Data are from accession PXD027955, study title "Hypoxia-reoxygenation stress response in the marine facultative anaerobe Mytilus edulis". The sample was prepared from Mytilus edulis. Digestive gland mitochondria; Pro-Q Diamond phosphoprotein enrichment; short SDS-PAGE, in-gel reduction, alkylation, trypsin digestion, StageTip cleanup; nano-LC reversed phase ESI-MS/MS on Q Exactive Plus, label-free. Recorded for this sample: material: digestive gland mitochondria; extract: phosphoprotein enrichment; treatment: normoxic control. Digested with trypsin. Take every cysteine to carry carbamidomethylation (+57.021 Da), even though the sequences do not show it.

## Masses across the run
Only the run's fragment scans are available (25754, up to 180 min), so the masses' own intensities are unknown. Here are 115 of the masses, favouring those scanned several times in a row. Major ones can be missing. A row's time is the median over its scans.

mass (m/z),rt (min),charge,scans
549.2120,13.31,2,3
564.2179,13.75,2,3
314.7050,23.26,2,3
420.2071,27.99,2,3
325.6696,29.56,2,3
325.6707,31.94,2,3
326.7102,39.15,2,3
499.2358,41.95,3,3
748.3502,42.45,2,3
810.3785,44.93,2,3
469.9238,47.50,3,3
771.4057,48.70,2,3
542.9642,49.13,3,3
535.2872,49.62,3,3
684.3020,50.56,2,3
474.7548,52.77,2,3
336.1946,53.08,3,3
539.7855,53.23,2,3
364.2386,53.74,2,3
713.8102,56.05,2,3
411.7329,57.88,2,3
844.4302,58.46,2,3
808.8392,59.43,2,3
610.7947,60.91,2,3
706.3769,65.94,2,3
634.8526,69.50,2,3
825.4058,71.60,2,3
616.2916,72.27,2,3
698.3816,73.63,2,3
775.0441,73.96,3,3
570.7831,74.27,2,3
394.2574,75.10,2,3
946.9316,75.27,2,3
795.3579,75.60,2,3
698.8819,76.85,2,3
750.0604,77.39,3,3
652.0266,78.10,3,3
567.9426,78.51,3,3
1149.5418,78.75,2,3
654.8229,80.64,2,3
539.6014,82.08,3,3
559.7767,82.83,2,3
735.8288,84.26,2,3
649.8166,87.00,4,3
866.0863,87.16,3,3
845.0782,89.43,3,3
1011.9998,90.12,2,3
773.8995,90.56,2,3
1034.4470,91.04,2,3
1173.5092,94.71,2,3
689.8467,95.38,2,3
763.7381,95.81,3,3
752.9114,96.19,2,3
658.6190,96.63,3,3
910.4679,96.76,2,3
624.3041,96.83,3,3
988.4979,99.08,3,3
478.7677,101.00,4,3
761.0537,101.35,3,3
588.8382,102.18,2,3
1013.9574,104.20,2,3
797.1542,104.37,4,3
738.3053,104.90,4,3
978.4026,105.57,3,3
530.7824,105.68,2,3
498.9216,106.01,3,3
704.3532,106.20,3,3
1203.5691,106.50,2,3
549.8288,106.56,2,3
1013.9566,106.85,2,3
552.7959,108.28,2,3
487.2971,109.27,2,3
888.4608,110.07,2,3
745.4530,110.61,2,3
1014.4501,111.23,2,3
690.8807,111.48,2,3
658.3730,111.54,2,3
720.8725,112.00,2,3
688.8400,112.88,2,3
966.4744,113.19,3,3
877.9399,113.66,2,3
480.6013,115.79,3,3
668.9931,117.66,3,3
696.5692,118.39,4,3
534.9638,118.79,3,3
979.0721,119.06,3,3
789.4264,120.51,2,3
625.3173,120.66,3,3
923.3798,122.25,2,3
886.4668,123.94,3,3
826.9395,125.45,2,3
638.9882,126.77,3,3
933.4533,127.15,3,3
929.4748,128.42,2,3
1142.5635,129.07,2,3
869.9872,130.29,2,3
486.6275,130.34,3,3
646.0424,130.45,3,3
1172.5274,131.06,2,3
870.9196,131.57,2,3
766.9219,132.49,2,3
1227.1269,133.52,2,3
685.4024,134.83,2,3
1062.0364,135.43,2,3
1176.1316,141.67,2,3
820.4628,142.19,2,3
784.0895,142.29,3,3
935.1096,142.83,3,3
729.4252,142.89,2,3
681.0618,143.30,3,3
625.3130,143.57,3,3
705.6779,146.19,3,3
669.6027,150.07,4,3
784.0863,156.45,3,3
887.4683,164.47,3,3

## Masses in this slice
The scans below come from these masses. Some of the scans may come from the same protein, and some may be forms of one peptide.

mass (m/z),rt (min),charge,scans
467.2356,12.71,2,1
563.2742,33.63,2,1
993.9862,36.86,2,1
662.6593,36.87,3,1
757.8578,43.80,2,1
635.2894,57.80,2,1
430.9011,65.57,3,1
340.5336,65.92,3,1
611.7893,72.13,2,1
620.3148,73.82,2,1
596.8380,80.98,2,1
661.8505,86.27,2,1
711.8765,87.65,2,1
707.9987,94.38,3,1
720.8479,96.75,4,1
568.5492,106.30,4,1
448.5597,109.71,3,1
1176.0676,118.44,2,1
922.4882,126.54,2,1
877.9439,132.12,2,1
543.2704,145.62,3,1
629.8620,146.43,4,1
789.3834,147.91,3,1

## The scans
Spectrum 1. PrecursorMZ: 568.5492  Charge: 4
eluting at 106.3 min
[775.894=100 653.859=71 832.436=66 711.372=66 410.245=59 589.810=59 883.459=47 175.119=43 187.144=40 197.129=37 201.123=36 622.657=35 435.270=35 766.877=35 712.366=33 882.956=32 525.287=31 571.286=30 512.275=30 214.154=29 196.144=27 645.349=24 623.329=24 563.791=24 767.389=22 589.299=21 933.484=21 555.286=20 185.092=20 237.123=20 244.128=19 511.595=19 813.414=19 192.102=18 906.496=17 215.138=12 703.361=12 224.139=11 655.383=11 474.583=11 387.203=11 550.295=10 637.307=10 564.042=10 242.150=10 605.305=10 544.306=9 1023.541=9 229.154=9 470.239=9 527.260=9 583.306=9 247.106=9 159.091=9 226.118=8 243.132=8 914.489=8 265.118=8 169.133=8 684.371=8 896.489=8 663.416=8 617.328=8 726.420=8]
Candidates, best first:
1. QLYTTLEDKETELRDFIR with an M+1 precursor	99%
From: SAM domain-containing protein (MEDL_6633, A0A8S3Q6T4)
Explained peaks:
* 175.12 = y1
* 435.27 = y3
* 550.30 = y4
* 410.25 = y6^2
* 525.29 = y8^2
* 589.81 = y9^2
* 653.86 = y10^2
* 711.37 = y11^2
* 474.58 = y11^3
* 775.89 = y12^2
* 832.44 = y13^2
* 555.29 = y13^3
* 882.96 = y14^2
* 933.48 = y15^2
* 622.66 = y15^3
* 242.15 = b2
* 645.35 = y10-17^2
* 224.14 = b2-18
* 387.20 = b3-18
* 589.30 = b5-18
* 703.36 = b6-17
* 214.15 = a2
* 563.79 = precursor-18^4
* 564.04 = precursor-17^4
* 187.14 = internal TL-28
* 197.13 = internal TL-18
* 215.14 = internal TL
* 237.12 = internal YT-28
* 243.13 = internal LE
* 244.13 = internal DK
* 247.11 = internal YT-18
* 265.12 = internal YT
* 883.46 = y14^2 isotope

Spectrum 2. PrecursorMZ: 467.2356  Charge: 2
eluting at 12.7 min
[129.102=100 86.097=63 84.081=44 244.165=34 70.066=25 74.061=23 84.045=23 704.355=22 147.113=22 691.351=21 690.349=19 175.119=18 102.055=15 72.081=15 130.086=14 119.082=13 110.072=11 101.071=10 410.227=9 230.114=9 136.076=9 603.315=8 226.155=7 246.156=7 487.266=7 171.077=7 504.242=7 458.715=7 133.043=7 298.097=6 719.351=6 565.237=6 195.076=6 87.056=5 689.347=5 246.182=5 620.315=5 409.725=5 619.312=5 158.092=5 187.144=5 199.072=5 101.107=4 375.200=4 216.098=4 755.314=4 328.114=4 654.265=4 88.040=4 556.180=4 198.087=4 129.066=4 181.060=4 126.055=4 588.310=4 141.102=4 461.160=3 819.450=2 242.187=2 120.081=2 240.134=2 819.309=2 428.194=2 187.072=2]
Candidates, best first:
1. TQTVEEAR	99%
From: FLOT (MEDL_4428, A0A8S3Q062)
Explained peaks:
* 175.12 = y1
* 246.16 = y2
* 375.20 = y3
* 504.24 = y4
* 603.32 = y5
* 704.36 = y6
* 230.11 = b2
* 158.09 = y1-17
* 74.06 = a1
* 72.08 = immonium V
* 84.05 = immonium E-18
* 101.07 = immonium Q
* 102.06 = immonium E

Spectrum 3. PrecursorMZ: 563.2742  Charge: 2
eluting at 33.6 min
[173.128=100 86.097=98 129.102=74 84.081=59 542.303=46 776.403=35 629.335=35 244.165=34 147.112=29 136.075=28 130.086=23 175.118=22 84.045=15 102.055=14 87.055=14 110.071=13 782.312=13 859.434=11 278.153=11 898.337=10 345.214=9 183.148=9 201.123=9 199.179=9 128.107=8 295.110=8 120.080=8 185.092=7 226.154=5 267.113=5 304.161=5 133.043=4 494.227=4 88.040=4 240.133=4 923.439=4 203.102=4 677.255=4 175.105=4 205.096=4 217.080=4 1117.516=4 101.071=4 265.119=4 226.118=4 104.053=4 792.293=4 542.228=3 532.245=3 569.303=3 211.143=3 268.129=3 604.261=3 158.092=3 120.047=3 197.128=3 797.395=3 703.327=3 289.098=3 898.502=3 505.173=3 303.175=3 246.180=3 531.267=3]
Candidates, best first:
1. TTM[Oxidation]FSPAAGAR	99%
From: COL6A (MEDL_1112, A0A8S3PP84)
Explained peaks:
* 175.12 = y1
* 303.18 = y3
* 542.30 = y6
* 629.34 = y7
* 776.40 = y8
* 923.44 = y9
* 203.10 = b2
* 158.09 = y1-17
* 859.43 = y9-64
* 185.09 = b2-18
* 175.11 = a2
* 104.05 = immonium M
* 120.08 = immonium F

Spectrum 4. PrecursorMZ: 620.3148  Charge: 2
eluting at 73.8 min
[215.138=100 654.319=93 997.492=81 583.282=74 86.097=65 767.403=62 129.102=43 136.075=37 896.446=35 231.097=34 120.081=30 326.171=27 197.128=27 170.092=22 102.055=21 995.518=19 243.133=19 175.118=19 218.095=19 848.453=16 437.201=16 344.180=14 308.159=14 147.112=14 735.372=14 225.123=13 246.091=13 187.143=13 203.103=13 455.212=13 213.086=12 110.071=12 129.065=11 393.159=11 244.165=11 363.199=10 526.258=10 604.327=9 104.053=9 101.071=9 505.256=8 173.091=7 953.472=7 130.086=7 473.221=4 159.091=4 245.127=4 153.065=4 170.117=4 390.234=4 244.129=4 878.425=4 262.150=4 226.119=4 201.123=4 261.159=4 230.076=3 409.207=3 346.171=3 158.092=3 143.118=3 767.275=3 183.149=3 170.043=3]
Candidates, best first:
1. EITELAGYTSR	99%
From: ABCD2 (MEDL_32465, A0A8S3SJM0)
Explained peaks:
* 175.12 = y1
* 262.15 = y2
* 363.20 = y3
* 526.26 = y4
* 583.28 = y5
* 654.32 = y6
* 767.40 = y7
* 896.45 = y8
* 997.49 = y9
* 243.13 = b2
* 344.18 = b3
* 473.22 = b4
* 158.09 = y1-17
* 346.17 = y3-17
* 225.12 = b2-18
* 326.17 = b3-18
* 455.21 = b4-18
* 102.06 = a1
* 215.14 = a2
* 101.07 = internal AG-28
* 129.07 = internal AG
* 203.10 = internal TE-28
* 213.09 = internal TE-18
* 231.10 = internal TE
* 86.10 = immonium L/I
* 136.08 = immonium Y

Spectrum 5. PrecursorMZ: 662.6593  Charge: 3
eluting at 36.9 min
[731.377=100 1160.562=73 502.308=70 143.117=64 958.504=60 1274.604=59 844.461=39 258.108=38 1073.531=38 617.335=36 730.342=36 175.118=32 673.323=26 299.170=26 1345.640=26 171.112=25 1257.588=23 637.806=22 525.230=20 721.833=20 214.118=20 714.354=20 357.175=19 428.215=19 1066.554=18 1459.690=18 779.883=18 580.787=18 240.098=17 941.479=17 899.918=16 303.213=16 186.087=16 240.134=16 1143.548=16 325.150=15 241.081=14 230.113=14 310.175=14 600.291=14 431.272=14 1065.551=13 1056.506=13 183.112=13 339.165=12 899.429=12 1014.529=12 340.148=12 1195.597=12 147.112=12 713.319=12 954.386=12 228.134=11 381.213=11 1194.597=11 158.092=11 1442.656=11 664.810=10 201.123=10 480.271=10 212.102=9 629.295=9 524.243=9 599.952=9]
Candidates, best first:
1. AVQEVNANSDNLNDAQKR	99%
From: PrlC (MEDL_1095, A0A8S3PS05)
Explained peaks:
* 175.12 = y1
* 303.21 = y2
* 431.27 = y3
* 502.31 = y4
* 617.34 = y5
* 731.38 = y6
* 844.46 = y7
* 958.50 = y8
* 1073.53 = y9
* 1160.56 = y10
* 580.79 = y10^2
* 1274.60 = y11
* 637.81 = y11^2
* 1345.64 = y12
* 673.32 = y12^2
* 1459.69 = y13
* 730.34 = y13^2
* 779.88 = y14^2
* 171.11 = b2
* 299.17 = b3
* 428.22 = b4
* 158.09 = y1-17
* 714.35 = y6-17
* 941.48 = y8-17
* 1056.51 = y9-17
* 1257.59 = y11-17
* 629.30 = y11-17^2
* 664.81 = y12-17^2
* 1442.66 = y13-17
* 721.83 = y13-17^2
* 899.43 = y16-18^2
* 899.92 = y16-17^2
* 143.12 = a2
* 186.09 = internal NA
* 214.12 = internal VN
* 228.13 = internal VQ
* 230.11 = internal QE-28
* 240.10 = internal QE-18
* 258.11 = internal QE
* 339.17 = internal VQE-18
* 357.18 = internal VQE

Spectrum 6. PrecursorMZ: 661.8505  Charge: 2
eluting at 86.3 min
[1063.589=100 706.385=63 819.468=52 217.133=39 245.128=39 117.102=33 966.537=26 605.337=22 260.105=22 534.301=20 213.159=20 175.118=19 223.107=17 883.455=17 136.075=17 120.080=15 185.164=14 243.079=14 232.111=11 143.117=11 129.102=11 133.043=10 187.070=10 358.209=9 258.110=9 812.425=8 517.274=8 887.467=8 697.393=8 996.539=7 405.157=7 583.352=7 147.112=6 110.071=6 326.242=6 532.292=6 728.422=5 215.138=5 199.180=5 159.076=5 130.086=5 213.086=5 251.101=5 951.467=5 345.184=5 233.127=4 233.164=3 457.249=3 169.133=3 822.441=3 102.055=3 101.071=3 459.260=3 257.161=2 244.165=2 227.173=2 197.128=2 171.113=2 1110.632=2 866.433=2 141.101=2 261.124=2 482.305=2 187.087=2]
Candidates, best first:
1. VCPFITAPYVR	99%
From: NADH dehydrogenase [ubiquinone] 1 alpha subcomplex subunit 9, mitochondrial (MEDL_16880, A0A8S3R5Y8)
Explained peaks:
* 175.12 = y1
* 534.30 = y4
* 605.34 = y5
* 706.39 = y6
* 819.47 = y7
* 966.54 = y8
* 1063.59 = y9
* 260.11 = b2
* 257.16 = y2-17
* 517.27 = y4-17
* 345.18 = y6-17^2
* 232.11 = a2
* 197.13 = internal IT-18
* 215.14 = internal IT
* 217.13 = internal PF-28
* 233.13 = internal PY-28
* 245.13 = internal PF
* 261.12 = internal PY
* 358.21 = internal PFI
* 405.16 = internal CPF
* 459.26 = internal PFIT
* 120.08 = immonium F
* 133.04 = immonium C(cam)
* 136.08 = immonium Y

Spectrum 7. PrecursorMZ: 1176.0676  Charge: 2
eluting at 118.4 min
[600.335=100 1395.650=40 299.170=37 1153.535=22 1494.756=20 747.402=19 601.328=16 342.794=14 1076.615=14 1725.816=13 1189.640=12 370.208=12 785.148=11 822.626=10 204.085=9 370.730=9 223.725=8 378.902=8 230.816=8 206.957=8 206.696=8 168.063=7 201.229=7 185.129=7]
Candidates, best first:
1. NALAQETEVELYNEFPDQIK	90%
From: RAB7A (MEDL_13479, A0A8S3QPF3)
Explained peaks:
* 600.34 = y5
* 747.40 = y6
* 1153.54 = y9
* 1494.76 = y12
* 299.17 = b3
* 370.21 = b4
* 185.13 = internal AL

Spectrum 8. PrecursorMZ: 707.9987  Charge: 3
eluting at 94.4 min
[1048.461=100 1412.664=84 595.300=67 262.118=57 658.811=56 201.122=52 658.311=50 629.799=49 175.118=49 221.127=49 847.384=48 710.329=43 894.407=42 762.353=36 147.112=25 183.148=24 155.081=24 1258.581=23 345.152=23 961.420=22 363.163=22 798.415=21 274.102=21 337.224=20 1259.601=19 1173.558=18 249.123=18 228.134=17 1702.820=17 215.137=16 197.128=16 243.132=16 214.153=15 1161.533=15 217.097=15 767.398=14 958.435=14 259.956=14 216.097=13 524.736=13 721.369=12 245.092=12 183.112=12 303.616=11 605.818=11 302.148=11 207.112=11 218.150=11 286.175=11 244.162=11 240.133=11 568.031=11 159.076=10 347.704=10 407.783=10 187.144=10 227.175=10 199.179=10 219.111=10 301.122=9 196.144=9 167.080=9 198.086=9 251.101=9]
Candidates, best first:
1. FNTFAEPGPISNHDFLCR	99%
From: Ubiquitin carboxyl-terminal hydrolase (MEDL_67201, A0A8S3VL76)
Explained peaks:
* 175.12 = y1
* 595.30 = y4
* 710.33 = y5
* 847.38 = y6
* 961.42 = y7
* 1048.46 = y8
* 524.74 = y8^2
* 1161.53 = y9
* 1258.58 = y10
* 629.80 = y10^2
* 658.31 = y11^2
* 262.12 = b2
* 363.16 = b3
* 1412.66 = b13
* 894.41 = b16^2
* 762.35 = y13-18^2
* 245.09 = b2-17
* 345.15 = b3-18
* 155.08 = internal PG
* 183.11 = internal IS-18
* 198.09 = internal NT-18
* 201.12 = internal IS
* 216.10 = internal NT
* 219.11 = internal FA
* 221.13 = internal TF-28
* 249.12 = internal TF
* 658.81 = y11^2 isotope

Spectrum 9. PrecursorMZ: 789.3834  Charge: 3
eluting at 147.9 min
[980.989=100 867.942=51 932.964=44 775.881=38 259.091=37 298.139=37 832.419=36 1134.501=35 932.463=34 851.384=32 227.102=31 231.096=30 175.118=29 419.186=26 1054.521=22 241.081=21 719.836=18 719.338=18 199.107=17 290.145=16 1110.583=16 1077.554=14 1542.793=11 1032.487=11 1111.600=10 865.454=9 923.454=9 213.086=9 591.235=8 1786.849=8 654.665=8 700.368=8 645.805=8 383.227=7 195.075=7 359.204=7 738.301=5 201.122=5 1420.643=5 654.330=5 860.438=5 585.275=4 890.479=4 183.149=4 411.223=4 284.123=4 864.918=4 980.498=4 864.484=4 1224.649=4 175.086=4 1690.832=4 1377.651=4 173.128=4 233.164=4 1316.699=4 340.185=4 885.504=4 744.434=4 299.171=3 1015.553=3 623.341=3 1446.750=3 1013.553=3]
Candidates, best first:
1. EEFPEAIIFRPADIFGDEDR	99%
From: NADH dehydrogenase [ubiquinone] 1 alpha subcomplex subunit 9, mitochondrial (MEDL_16880, A0A8S3R5Y8)
Explained peaks:
* 175.12 = y1
* 290.15 = y2
* 419.19 = y3
* 591.24 = y5
* 738.30 = y6
* 851.38 = y7
* 1134.50 = y10
* 645.81 = y11^2
* 719.34 = y12^2
* 775.88 = y13^2
* 832.42 = y14^2
* 867.94 = y15^2
* 932.46 = y16^2
* 980.99 = y17^2
* 654.33 = y17^3
* 1054.52 = y18^2
* 259.09 = b2
* 1420.64 = y12-17
* 923.45 = y16-18^2
* 241.08 = b2-18
* 231.10 = a2
* 199.11 = internal PE-28
* 227.10 = internal PE
* 284.12 = internal PAD
* 298.14 = internal PEA
* 411.22 = internal PEAI
* 654.67 = y17^3 isotope
* 719.84 = y12^2 isotope
* 932.96 = y16^2 isotope

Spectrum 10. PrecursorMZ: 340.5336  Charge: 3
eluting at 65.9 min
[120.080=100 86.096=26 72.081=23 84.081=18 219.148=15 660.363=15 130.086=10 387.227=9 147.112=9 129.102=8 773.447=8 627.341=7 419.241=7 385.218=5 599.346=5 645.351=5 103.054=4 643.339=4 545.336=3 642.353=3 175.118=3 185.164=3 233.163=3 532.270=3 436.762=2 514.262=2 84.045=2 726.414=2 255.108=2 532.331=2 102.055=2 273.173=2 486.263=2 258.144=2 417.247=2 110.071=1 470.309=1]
Candidates, best first:
1. FVLDRLEK	99%
From: NADH dehydrogenase [ubiquinone] 1 alpha subcomplex subunit 9, mitochondrial (MEDL_16880, A0A8S3R5Y8)
Explained peaks:
* 147.11 = y1
* 545.34 = y4
* 273.17 = y4^2
* 660.36 = y5
* 773.45 = y6
* 387.23 = y6^2
* 436.76 = y7^2
* 129.10 = y1-18
* 130.09 = y1-17
* 258.14 = y2-18
* 642.35 = y5-18
* 643.34 = y5-17
* 219.15 = a2
* 385.22 = internal LDR
* 514.26 = internal DRLE
* 72.08 = immonium V
* 84.05 = immonium E-18
* 84.08 = immonium K-17
* 86.10 = immonium L/I
* 102.06 = immonium E
* 120.08 = immonium F

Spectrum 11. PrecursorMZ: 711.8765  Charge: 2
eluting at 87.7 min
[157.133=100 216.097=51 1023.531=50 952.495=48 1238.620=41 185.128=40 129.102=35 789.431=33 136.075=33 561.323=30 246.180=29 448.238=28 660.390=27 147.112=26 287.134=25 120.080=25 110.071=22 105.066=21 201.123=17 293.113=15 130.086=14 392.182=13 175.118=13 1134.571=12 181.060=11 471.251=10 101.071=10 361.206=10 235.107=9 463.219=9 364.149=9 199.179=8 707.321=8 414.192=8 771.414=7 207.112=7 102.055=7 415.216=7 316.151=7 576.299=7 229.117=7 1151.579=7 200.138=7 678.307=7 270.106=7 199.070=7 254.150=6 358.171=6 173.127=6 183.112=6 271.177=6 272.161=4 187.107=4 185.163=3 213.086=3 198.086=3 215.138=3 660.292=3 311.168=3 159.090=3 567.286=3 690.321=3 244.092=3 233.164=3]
Candidates, best first:
1. AISQAYEVLSDVK	99%
From: DNAJA1 (MEDL_2740, A0A8S3PUD7)
Explained peaks:
* 147.11 = y1
* 246.18 = y2
* 361.21 = y3
* 448.24 = y4
* 561.32 = y5
* 660.39 = y6
* 789.43 = y7
* 952.50 = y8
* 1023.53 = y9
* 1151.58 = y10
* 576.30 = y10^2
* 1238.62 = y11
* 185.13 = b2
* 272.16 = b3
* 471.25 = b5
* 129.10 = y1-18
* 130.09 = y1-17
* 771.41 = y7-18
* 1134.57 = y10-17
* 567.29 = y10-18^2
* 254.15 = b3-18
* 157.13 = a2
* 173.13 = internal IS-28
* 183.11 = internal IS-18
* 198.09 = internal SQ-18
* 201.12 = internal IS
* 207.11 = internal AY-28
* 216.10 = internal SQ
* 229.12 = internal EV
* 235.11 = internal AY
* 287.13 = internal SQA
* 293.11 = internal YE
* 316.15 = internal LSD
* 364.15 = internal AYE
* 392.18 = internal YEV
* 415.22 = internal VLSD
* 463.22 = internal AYEV
* 101.07 = immonium Q
* 102.06 = immonium E
* 136.08 = immonium Y

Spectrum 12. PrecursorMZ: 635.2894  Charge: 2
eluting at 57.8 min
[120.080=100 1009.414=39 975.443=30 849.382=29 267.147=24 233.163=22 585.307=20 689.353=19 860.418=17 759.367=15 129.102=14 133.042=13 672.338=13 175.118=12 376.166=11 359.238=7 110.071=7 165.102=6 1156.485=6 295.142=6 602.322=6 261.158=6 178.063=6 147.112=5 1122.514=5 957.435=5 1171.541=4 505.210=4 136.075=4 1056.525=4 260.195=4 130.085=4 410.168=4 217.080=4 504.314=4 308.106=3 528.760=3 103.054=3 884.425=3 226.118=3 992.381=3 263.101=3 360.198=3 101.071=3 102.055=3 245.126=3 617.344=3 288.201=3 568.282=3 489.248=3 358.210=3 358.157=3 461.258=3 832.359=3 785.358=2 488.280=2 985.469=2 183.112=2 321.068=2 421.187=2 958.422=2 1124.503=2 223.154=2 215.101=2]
Candidates, best first:
1. FFDTSSPQGAGR	90%
From: Uncharacterized protein (MEDL_32777, A0A8S3SE02)
Explained peaks:
* 175.12 = y1
* 360.20 = y4
* 585.31 = y6
* 672.34 = y7
* 759.37 = y8
* 860.42 = y9
* 975.44 = y10
* 1122.51 = y11
* 295.14 = b2
* 410.17 = b3
* 568.28 = y6-17
* 957.44 = y10-18
* 958.42 = y10-17
* 267.15 = a2
* 217.08 = internal DT
* 226.12 = internal PQ
* 263.10 = internal FD
* 101.07 = immonium Q
* 120.08 = immonium F

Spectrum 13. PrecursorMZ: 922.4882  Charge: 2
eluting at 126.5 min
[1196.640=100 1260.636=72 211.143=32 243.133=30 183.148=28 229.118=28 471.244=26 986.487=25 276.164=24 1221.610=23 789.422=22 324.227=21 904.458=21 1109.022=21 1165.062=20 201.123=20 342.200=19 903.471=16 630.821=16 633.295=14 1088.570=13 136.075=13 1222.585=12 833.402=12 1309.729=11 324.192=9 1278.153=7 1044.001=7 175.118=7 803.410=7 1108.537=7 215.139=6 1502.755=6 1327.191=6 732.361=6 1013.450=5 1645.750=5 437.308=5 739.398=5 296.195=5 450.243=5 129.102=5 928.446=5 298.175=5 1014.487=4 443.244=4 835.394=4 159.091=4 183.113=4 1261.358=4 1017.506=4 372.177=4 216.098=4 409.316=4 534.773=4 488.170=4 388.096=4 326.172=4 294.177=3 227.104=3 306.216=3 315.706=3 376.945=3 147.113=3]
Candidates, best first:
1. EVIELPLM[Oxidation]NPELFQR	99%
From: PSMC6 (MEDL_5077, A0A8S3Q396)
Explained peaks:
* 175.12 = y1
* 450.24 = y3
* 789.42 = y6
* 903.47 = y7
* 1260.64 = y10
* 630.82 = y10^2
* 1502.76 = y12
* 229.12 = b2
* 342.20 = b3
* 471.24 = b4
* 1196.64 = y10-64
* 1309.73 = y11-64
* 324.19 = b3-18
* 201.12 = a2
* 324.23 = internal LPL

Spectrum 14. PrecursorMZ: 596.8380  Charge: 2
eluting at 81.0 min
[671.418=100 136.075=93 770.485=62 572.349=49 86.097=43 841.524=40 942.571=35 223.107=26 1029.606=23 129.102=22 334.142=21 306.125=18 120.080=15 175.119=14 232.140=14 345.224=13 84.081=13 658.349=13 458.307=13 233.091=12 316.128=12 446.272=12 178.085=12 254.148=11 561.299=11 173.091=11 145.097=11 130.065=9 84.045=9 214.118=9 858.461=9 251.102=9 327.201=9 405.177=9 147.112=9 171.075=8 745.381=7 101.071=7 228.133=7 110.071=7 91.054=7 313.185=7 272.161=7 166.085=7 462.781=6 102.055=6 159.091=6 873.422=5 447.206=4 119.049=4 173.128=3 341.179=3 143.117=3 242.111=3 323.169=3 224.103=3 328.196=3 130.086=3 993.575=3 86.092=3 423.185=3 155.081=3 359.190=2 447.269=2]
Candidates, best first:
1. YSTAVVNLIGR	99%
From: NADH dehydrogenase [ubiquinone] 1 alpha subcomplex subunit 9, mitochondrial (MEDL_16880, A0A8S3R5Y8)
Explained peaks:
* 175.12 = y1
* 232.14 = y2
* 345.22 = y3
* 458.31 = y4
* 572.35 = y5
* 671.42 = y6
* 770.49 = y7
* 841.52 = y8
* 942.57 = y9
* 1029.61 = y10
* 251.10 = b2
* 423.19 = b4
* 328.20 = y3-17
* 462.78 = y9-18^2
* 233.09 = b2-18
* 334.14 = b3-18
* 405.18 = b4-18
* 223.11 = a2
* 145.10 = internal TA-28
* 155.08 = internal TA-18
* 173.09 = internal TA
* 214.12 = internal VN
* 228.13 = internal NL
* 254.15 = internal TAV-18
* 272.16 = internal TAV
* 313.19 = internal VVN
* 327.20 = internal VNL
* 359.19 = internal STAV
* 86.10 = immonium L/I
* 136.08 = immonium Y

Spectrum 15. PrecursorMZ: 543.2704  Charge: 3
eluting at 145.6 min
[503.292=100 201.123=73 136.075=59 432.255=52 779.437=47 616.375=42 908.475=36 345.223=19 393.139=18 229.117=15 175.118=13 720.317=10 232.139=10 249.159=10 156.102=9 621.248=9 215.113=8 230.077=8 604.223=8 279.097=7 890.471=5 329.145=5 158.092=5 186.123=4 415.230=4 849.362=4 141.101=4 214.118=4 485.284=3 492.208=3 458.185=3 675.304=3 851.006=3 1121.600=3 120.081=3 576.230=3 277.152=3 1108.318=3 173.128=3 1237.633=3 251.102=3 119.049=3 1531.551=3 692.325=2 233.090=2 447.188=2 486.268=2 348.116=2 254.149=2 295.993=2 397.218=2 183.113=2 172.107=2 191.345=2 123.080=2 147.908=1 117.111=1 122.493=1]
Candidates, best first:
1. DIYDNVEYLASLGR	99%
From: a variant or close relative of FLOT (MEDL_4428, A0A8S3Q062)
Explained peaks:
* 175.12 = y1
* 232.14 = y2
* 345.22 = y3
* 432.26 = y4
* 503.29 = y5
* 616.38 = y6
* 779.44 = y7
* 908.48 = y8
* 1121.60 = y10
* 229.12 = b2
* 621.25 = b5
* 720.32 = b6
* 849.36 = b7
* 158.09 = y1-17
* 215.11 = y2-17
* 415.23 = y4-17
* 485.28 = y5-18
* 486.27 = y5-17
* 890.47 = y8-18
* 604.22 = b5-17
* 201.12 = a2
* 692.33 = a6
* 186.12 = internal NV-28
* 214.12 = internal NV
* 230.08 = internal DN
* 249.16 = internal IY-28
* 251.10 = internal YD-28
* 277.15 = internal IY
* 279.10 = internal YD
* 329.15 = internal DNV
* 393.14 = internal YDN
* 458.19 = internal DNVE
* 492.21 = internal YDNV
* 136.08 = immonium Y

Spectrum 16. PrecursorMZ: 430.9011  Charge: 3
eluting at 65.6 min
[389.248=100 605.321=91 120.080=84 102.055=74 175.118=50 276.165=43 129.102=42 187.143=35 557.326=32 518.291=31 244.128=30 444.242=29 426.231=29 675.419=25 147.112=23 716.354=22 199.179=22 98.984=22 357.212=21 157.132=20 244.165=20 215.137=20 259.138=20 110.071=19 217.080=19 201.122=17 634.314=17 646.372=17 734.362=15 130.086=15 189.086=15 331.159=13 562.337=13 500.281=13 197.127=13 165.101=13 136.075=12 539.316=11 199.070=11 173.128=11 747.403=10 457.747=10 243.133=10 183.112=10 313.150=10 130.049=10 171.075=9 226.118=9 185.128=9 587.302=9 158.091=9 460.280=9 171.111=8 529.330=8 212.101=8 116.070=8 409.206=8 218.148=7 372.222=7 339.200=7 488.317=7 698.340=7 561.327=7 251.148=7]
Candidates, best first:
1. KDISLESELTR	99%
From: Receptor protein-tyrosine kinase (MEDL_34461, A0A8S3SJU0)
Explained peaks:
* 175.12 = y1
* 276.17 = y2
* 389.25 = y3
* 518.29 = y4
* 605.32 = y5
* 734.36 = y6
* 244.13 = b2
* 357.21 = b3
* 444.24 = b4
* 557.33 = b5
* 158.09 = y1-17
* 259.14 = y2-17
* 372.22 = y3-17
* 500.28 = y4-18
* 716.35 = y6-18
* 226.12 = b2-18
* 339.20 = b3-18
* 426.23 = b4-18
* 539.32 = b5-18
* 529.33 = a5
* 173.13 = internal IS-28
* 183.11 = internal IS-18
* 187.14 = internal LT-28
* 189.09 = internal ES-28
* 197.13 = internal LT-18
* 199.07 = internal ES-18
* 201.12 = internal IS
* 215.14 = internal LT
* 217.08 = internal ES
* 243.13 = internal LE
* 102.06 = immonium E

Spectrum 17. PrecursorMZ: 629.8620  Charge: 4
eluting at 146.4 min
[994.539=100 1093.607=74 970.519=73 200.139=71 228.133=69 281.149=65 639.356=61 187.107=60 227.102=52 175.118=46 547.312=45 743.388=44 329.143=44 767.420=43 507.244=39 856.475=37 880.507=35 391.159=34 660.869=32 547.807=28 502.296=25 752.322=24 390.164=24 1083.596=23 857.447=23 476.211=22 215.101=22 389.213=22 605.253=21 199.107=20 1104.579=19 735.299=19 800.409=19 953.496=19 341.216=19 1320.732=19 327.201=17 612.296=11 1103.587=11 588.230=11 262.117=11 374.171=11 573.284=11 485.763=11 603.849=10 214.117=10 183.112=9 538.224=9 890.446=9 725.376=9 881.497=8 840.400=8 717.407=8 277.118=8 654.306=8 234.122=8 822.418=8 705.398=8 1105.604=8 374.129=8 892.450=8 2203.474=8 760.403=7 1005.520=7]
Candidates, best first:
1. GLTDKDLINILNIVNLQHIVDR	99%
From: ABCD2 (MEDL_32465, A0A8S3SJM0)
Explained peaks:
* 175.12 = y1
* 389.21 = y3
* 502.30 = y4
* 639.36 = y5
* 767.42 = y6
* 994.54 = y8
* 1093.61 = y9
* 547.31 = y9^2
* 603.85 = y10^2
* 1320.73 = y11
* 660.87 = y11^2
* 717.41 = y12^2
* 743.39 = b7
* 856.48 = b8
* 970.52 = b9
* 485.76 = b9^2
* 1083.60 = b10
* 612.30 = b6-18
* 725.38 = b7-18
* 953.50 = b9-17
* 187.11 = internal VD-28
* 200.14 = internal IN-28
* 214.12 = internal VN
* 215.10 = internal VD
* 228.13 = internal IN
* 327.20 = internal NIV
* 341.22 = internal LIN

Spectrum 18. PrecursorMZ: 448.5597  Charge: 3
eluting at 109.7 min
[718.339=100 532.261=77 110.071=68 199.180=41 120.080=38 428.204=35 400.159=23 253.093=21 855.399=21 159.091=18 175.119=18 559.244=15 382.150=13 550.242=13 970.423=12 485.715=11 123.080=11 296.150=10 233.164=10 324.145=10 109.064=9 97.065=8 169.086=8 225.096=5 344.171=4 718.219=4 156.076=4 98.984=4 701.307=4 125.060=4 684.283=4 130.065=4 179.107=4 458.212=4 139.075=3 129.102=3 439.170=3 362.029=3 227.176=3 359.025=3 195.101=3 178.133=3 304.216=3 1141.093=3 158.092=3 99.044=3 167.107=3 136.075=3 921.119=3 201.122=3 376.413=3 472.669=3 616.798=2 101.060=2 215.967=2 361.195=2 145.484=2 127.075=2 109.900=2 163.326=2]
Candidates, best first:
1. LLFDHWGNWR	99%
From: Anoctamin (MEDL_52992, A0A8S3U3Q4)
Explained peaks:
* 175.12 = y1
* 361.20 = y2
* 532.26 = y4
* 718.34 = y5
* 855.40 = y6
* 428.20 = y6^2
* 970.42 = y7
* 485.72 = y7^2
* 324.15 = y7^3
* 559.24 = y8^2
* 227.18 = b2
* 158.09 = y1-17
* 344.17 = y2-17
* 458.21 = y3-17
* 701.31 = y5-17
* 550.24 = y8-18^2
* 199.18 = a2
* 225.10 = internal DH-28
* 253.09 = internal DH
* 400.16 = internal FDH
* 439.17 = internal DHW
* 110.07 = immonium H
* 120.08 = immonium F
* 159.09 = immonium W

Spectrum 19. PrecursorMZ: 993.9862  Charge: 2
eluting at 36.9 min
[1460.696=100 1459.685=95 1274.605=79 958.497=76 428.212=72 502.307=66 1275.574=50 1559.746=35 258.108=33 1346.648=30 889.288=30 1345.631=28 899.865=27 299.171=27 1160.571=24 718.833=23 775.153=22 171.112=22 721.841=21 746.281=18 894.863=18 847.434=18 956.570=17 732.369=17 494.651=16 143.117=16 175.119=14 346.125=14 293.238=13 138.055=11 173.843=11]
Candidates, best first:
1. AVQEVNANSDNLNDAQKR with an M+1 precursor	99%
From: PrlC (MEDL_1095, A0A8S3PS05)
Explained peaks:
* 175.12 = y1
* 502.31 = y4
* 958.50 = y8
* 1160.57 = y10
* 1274.61 = y11
* 1345.63 = y12
* 1459.69 = y13
* 171.11 = b2
* 299.17 = b3
* 428.21 = b4
* 721.84 = y13-17^2
* 143.12 = a2
* 258.11 = internal QE
* 1460.70 = y13 isotope

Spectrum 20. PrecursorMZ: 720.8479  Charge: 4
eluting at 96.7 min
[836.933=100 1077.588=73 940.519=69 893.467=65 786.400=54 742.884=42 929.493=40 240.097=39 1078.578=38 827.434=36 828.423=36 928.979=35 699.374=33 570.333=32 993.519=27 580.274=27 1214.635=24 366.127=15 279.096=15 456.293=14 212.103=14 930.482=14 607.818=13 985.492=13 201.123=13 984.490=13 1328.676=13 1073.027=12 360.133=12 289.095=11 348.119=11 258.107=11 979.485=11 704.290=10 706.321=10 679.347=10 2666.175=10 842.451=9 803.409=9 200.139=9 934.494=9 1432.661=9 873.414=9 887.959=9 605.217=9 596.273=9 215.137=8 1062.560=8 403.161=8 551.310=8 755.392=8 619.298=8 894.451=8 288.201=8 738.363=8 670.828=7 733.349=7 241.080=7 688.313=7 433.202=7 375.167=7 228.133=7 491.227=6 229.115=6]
Candidates, best first:
1. EQYDSLCQALTSGVNHHLQENPAIR	99%
From: Interferon-related developmental regulator 1,Interferon-related developmental regulator 2 (MEDL_60607, A0A8S3V3P3)
Explained peaks:
* 288.20 = y2
* 456.29 = y4
* 570.33 = y5
* 699.37 = y6
* 827.43 = y7
* 940.52 = y8
* 1077.59 = y9
* 1214.64 = y10
* 607.82 = y10^2
* 1328.68 = y11
* 742.88 = y13^2
* 786.40 = y14^2
* 836.93 = y15^2
* 893.47 = y16^2
* 928.98 = y17^2
* 1073.03 = y19^2
* 258.11 = b2
* 828.42 = y15-17^2
* 984.49 = y18-17^2
* 240.10 = b2-18
* 241.08 = b2-17
* 403.16 = b3-18
* 605.22 = b5-18
* 201.12 = internal SL
* 212.10 = internal NP
* 215.14 = internal LT
* 279.10 = internal YD
* 289.10 = internal CQ
* 348.12 = internal YDS-18
* 360.13 = internal CQA
* 366.13 = internal YDS

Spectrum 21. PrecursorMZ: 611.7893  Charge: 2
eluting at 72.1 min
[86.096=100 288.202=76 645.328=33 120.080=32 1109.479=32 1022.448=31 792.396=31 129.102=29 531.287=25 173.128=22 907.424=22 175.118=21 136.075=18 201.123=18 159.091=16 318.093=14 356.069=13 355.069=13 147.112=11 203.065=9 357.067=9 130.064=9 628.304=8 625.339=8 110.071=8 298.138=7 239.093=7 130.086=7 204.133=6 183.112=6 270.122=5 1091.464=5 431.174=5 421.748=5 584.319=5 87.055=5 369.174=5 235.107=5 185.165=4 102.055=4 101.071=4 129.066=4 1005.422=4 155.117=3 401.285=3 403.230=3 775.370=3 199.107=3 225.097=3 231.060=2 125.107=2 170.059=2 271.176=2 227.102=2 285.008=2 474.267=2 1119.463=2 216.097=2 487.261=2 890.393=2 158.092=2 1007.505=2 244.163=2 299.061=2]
Candidates, best first:
1. LSDDFNGADLR	99%
From: PSMC6 (MEDL_5077, A0A8S3Q396)
Explained peaks:
* 175.12 = y1
* 288.20 = y2
* 403.23 = y3
* 474.27 = y4
* 531.29 = y5
* 645.33 = y6
* 792.40 = y7
* 907.42 = y8
* 1022.45 = y9
* 1109.48 = y10
* 201.12 = b2
* 431.17 = b4
* 158.09 = y1-17
* 271.18 = y2-17
* 628.30 = y6-17
* 775.37 = y7-17
* 890.39 = y8-17
* 1005.42 = y9-17
* 1091.46 = y10-18
* 183.11 = b2-18
* 298.14 = b3-18
* 173.13 = a2
* 101.07 = internal GA-28
* 129.07 = internal GA
* 203.07 = internal SD
* 231.06 = internal DD
* 318.09 = internal SDD
* 86.10 = immonium L/I
* 87.06 = immonium N
* 120.08 = immonium F

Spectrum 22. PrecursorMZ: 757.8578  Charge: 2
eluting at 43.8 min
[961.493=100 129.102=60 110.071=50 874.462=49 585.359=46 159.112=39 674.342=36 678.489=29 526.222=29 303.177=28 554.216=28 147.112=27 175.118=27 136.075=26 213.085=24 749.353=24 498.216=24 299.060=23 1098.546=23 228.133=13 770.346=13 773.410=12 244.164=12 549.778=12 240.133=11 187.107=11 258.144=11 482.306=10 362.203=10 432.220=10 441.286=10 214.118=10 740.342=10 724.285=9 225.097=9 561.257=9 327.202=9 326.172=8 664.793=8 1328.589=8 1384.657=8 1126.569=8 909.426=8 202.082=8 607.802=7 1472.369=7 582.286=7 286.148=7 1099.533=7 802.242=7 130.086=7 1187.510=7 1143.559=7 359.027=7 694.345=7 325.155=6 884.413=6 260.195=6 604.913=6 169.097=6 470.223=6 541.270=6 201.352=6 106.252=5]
Candidates, best first:
1. SVDDHSTVLEEQR	99%
From: Cytochrome b561 domain-containing protein (MEDL_32161, A0A8S3SIF0)
Explained peaks:
* 175.12 = y1
* 303.18 = y2
* 432.22 = y3
* 561.26 = y4
* 674.34 = y5
* 773.41 = y6
* 874.46 = y7
* 961.49 = y8
* 1098.55 = y9
* 549.78 = y9^2
* 1328.59 = y11
* 664.79 = y11^2
* 187.11 = b2
* 554.22 = b5
* 286.15 = y2-17
* 541.27 = y9-17^2
* 169.10 = b2-18
* 724.29 = b7-18
* 159.11 = a2
* 526.22 = a5
* 749.35 = precursor-17^2
* 225.10 = internal HS
* 110.07 = immonium H

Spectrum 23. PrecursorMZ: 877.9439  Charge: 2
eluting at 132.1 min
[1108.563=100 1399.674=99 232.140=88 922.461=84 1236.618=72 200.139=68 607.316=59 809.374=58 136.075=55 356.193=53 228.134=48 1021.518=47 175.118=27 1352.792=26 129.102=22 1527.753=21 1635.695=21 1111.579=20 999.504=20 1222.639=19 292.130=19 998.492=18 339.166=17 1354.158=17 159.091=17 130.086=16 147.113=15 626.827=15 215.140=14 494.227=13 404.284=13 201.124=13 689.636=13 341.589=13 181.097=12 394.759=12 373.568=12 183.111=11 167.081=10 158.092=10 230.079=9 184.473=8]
Candidates, best first:
1. NIQYQSVISDIFDGR	99%
From: Ubiquitin carboxyl-terminal hydrolase (MEDL_67201, A0A8S3VL76)
Explained peaks:
* 175.12 = y1
* 232.14 = y2
* 494.23 = y4
* 607.32 = y5
* 809.37 = y7
* 922.46 = y8
* 1021.52 = y9
* 1108.56 = y10
* 1236.62 = y11
* 1399.67 = y12
* 1527.75 = y13
* 228.13 = b2
* 356.19 = b3
* 158.09 = y1-17
* 339.17 = b3-17
* 200.14 = a2
* 183.11 = internal IS-18
* 201.12 = internal IS
* 292.13 = internal QY
* 136.08 = immonium Y

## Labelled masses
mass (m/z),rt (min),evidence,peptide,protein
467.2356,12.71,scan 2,TQTVEEAR,FLOT (A0A8S3Q062)
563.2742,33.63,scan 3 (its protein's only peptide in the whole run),TTM[Oxidation]FSPAAGAR,COL6A (A0A8S3PP84) (rests on one peptide)
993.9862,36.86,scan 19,AVQEVNANSDNLNDAQKR with an M+1 precursor,PrlC (A0A8S3PS05)
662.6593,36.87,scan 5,AVQEVNANSDNLNDAQKR,PrlC (A0A8S3PS05)
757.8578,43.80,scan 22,SVDDHSTVLEEQR,Cytochrome b561 domain-containing protein (A0A8S3SIF0)
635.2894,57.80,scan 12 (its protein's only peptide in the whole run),FFDTSSPQGAGR,Uncharacterized protein (A0A8S3SE02) (rests on one peptide)
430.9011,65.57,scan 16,KDISLESELTR,Receptor protein-tyrosine kinase (A0A8S3SJU0)
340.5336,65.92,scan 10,FVLDRLEK,"NADH dehydrogenase [ubiquinone] 1 alpha subcomplex subunit 9, mitochondrial (A0A8S3R5Y8)"
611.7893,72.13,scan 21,LSDDFNGADLR,PSMC6 (A0A8S3Q396)
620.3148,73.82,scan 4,EITELAGYTSR,ABCD2 (A0A8S3SJM0)
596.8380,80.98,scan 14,YSTAVVNLIGR,"NADH dehydrogenase [ubiquinone] 1 alpha subcomplex subunit 9, mitochondrial (A0A8S3R5Y8)"
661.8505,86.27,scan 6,VCPFITAPYVR,"NADH dehydrogenase [ubiquinone] 1 alpha subcomplex subunit 9, mitochondrial (A0A8S3R5Y8)"
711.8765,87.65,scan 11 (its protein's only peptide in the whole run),AISQAYEVLSDVK,DNAJA1 (A0A8S3PUD7) (rests on one peptide)
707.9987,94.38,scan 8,FNTFAEPGPISNHDFLCR,Ubiquitin carboxyl-terminal hydrolase (A0A8S3VL76)
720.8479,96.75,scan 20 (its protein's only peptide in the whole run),EQYDSLCQALTSGVNHHLQENPAIR,"Interferon-related developmental regulator 1,Interferon-related developmental regulator 2 (A0A8S3V3P3) (rests on one peptide)"
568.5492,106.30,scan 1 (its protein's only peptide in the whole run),QLYTTLEDKETELRDFIR with an M+1 precursor,SAM domain-containing protein (A0A8S3Q6T4) (rests on one peptide)
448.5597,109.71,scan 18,LLFDHWGNWR,Anoctamin (A0A8S3U3Q4)
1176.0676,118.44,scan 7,NALAQETEVELYNEFPDQIK,RAB7A (A0A8S3QPF3)
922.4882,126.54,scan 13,EVIELPLM[Oxidation]NPELFQR,PSMC6 (A0A8S3Q396)
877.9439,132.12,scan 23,NIQYQSVISDIFDGR,Ubiquitin carboxyl-terminal hydrolase (A0A8S3VL76)
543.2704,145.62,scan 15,DIYDNVEYLASLGR,a variant or close relative of FLOT (A0A8S3Q062)
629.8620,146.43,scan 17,GLTDKDLINILNIVNLQHIVDR,ABCD2 (A0A8S3SJM0)
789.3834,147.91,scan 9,EEFPEAIIFRPADIFGDEDR,"NADH dehydrogenase [ubiquinone] 1 alpha subcomplex subunit 9, mitochondrial (A0A8S3R5Y8)"

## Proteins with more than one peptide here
- Scans 2 and 15: 2 peptides of FLOT (MEDL_4428, A0A8S3Q062) or of its close relatives.
- Scans 4 and 17: 2 peptides of ABCD2 (MEDL_32465, A0A8S3SJM0). These scans cover residues 411-421 and 568-589 of its 740 residues.
- Scans 6, 9, 10 and 14: 4 peptides of NADH dehydrogenase [ubiquinone] 1 alpha subcomplex subunit 9, mitochondrial (MEDL_16880, A0A8S3R5Y8). These scans cover residues 120-130, 198-217, 326-333 and 359-369 of its 397 residues.
- Scans 8 and 23: 2 peptides of Ubiquitin carboxyl-terminal hydrolase (MEDL_67201, A0A8S3VL76). These scans cover residues 423-437 and 693-710 of its 927 residues.
- Scans 13 and 21: 2 peptides of PSMC6 (MEDL_5077, A0A8S3Q396). These scans cover residues 155-169 and 342-352 of its 397 residues.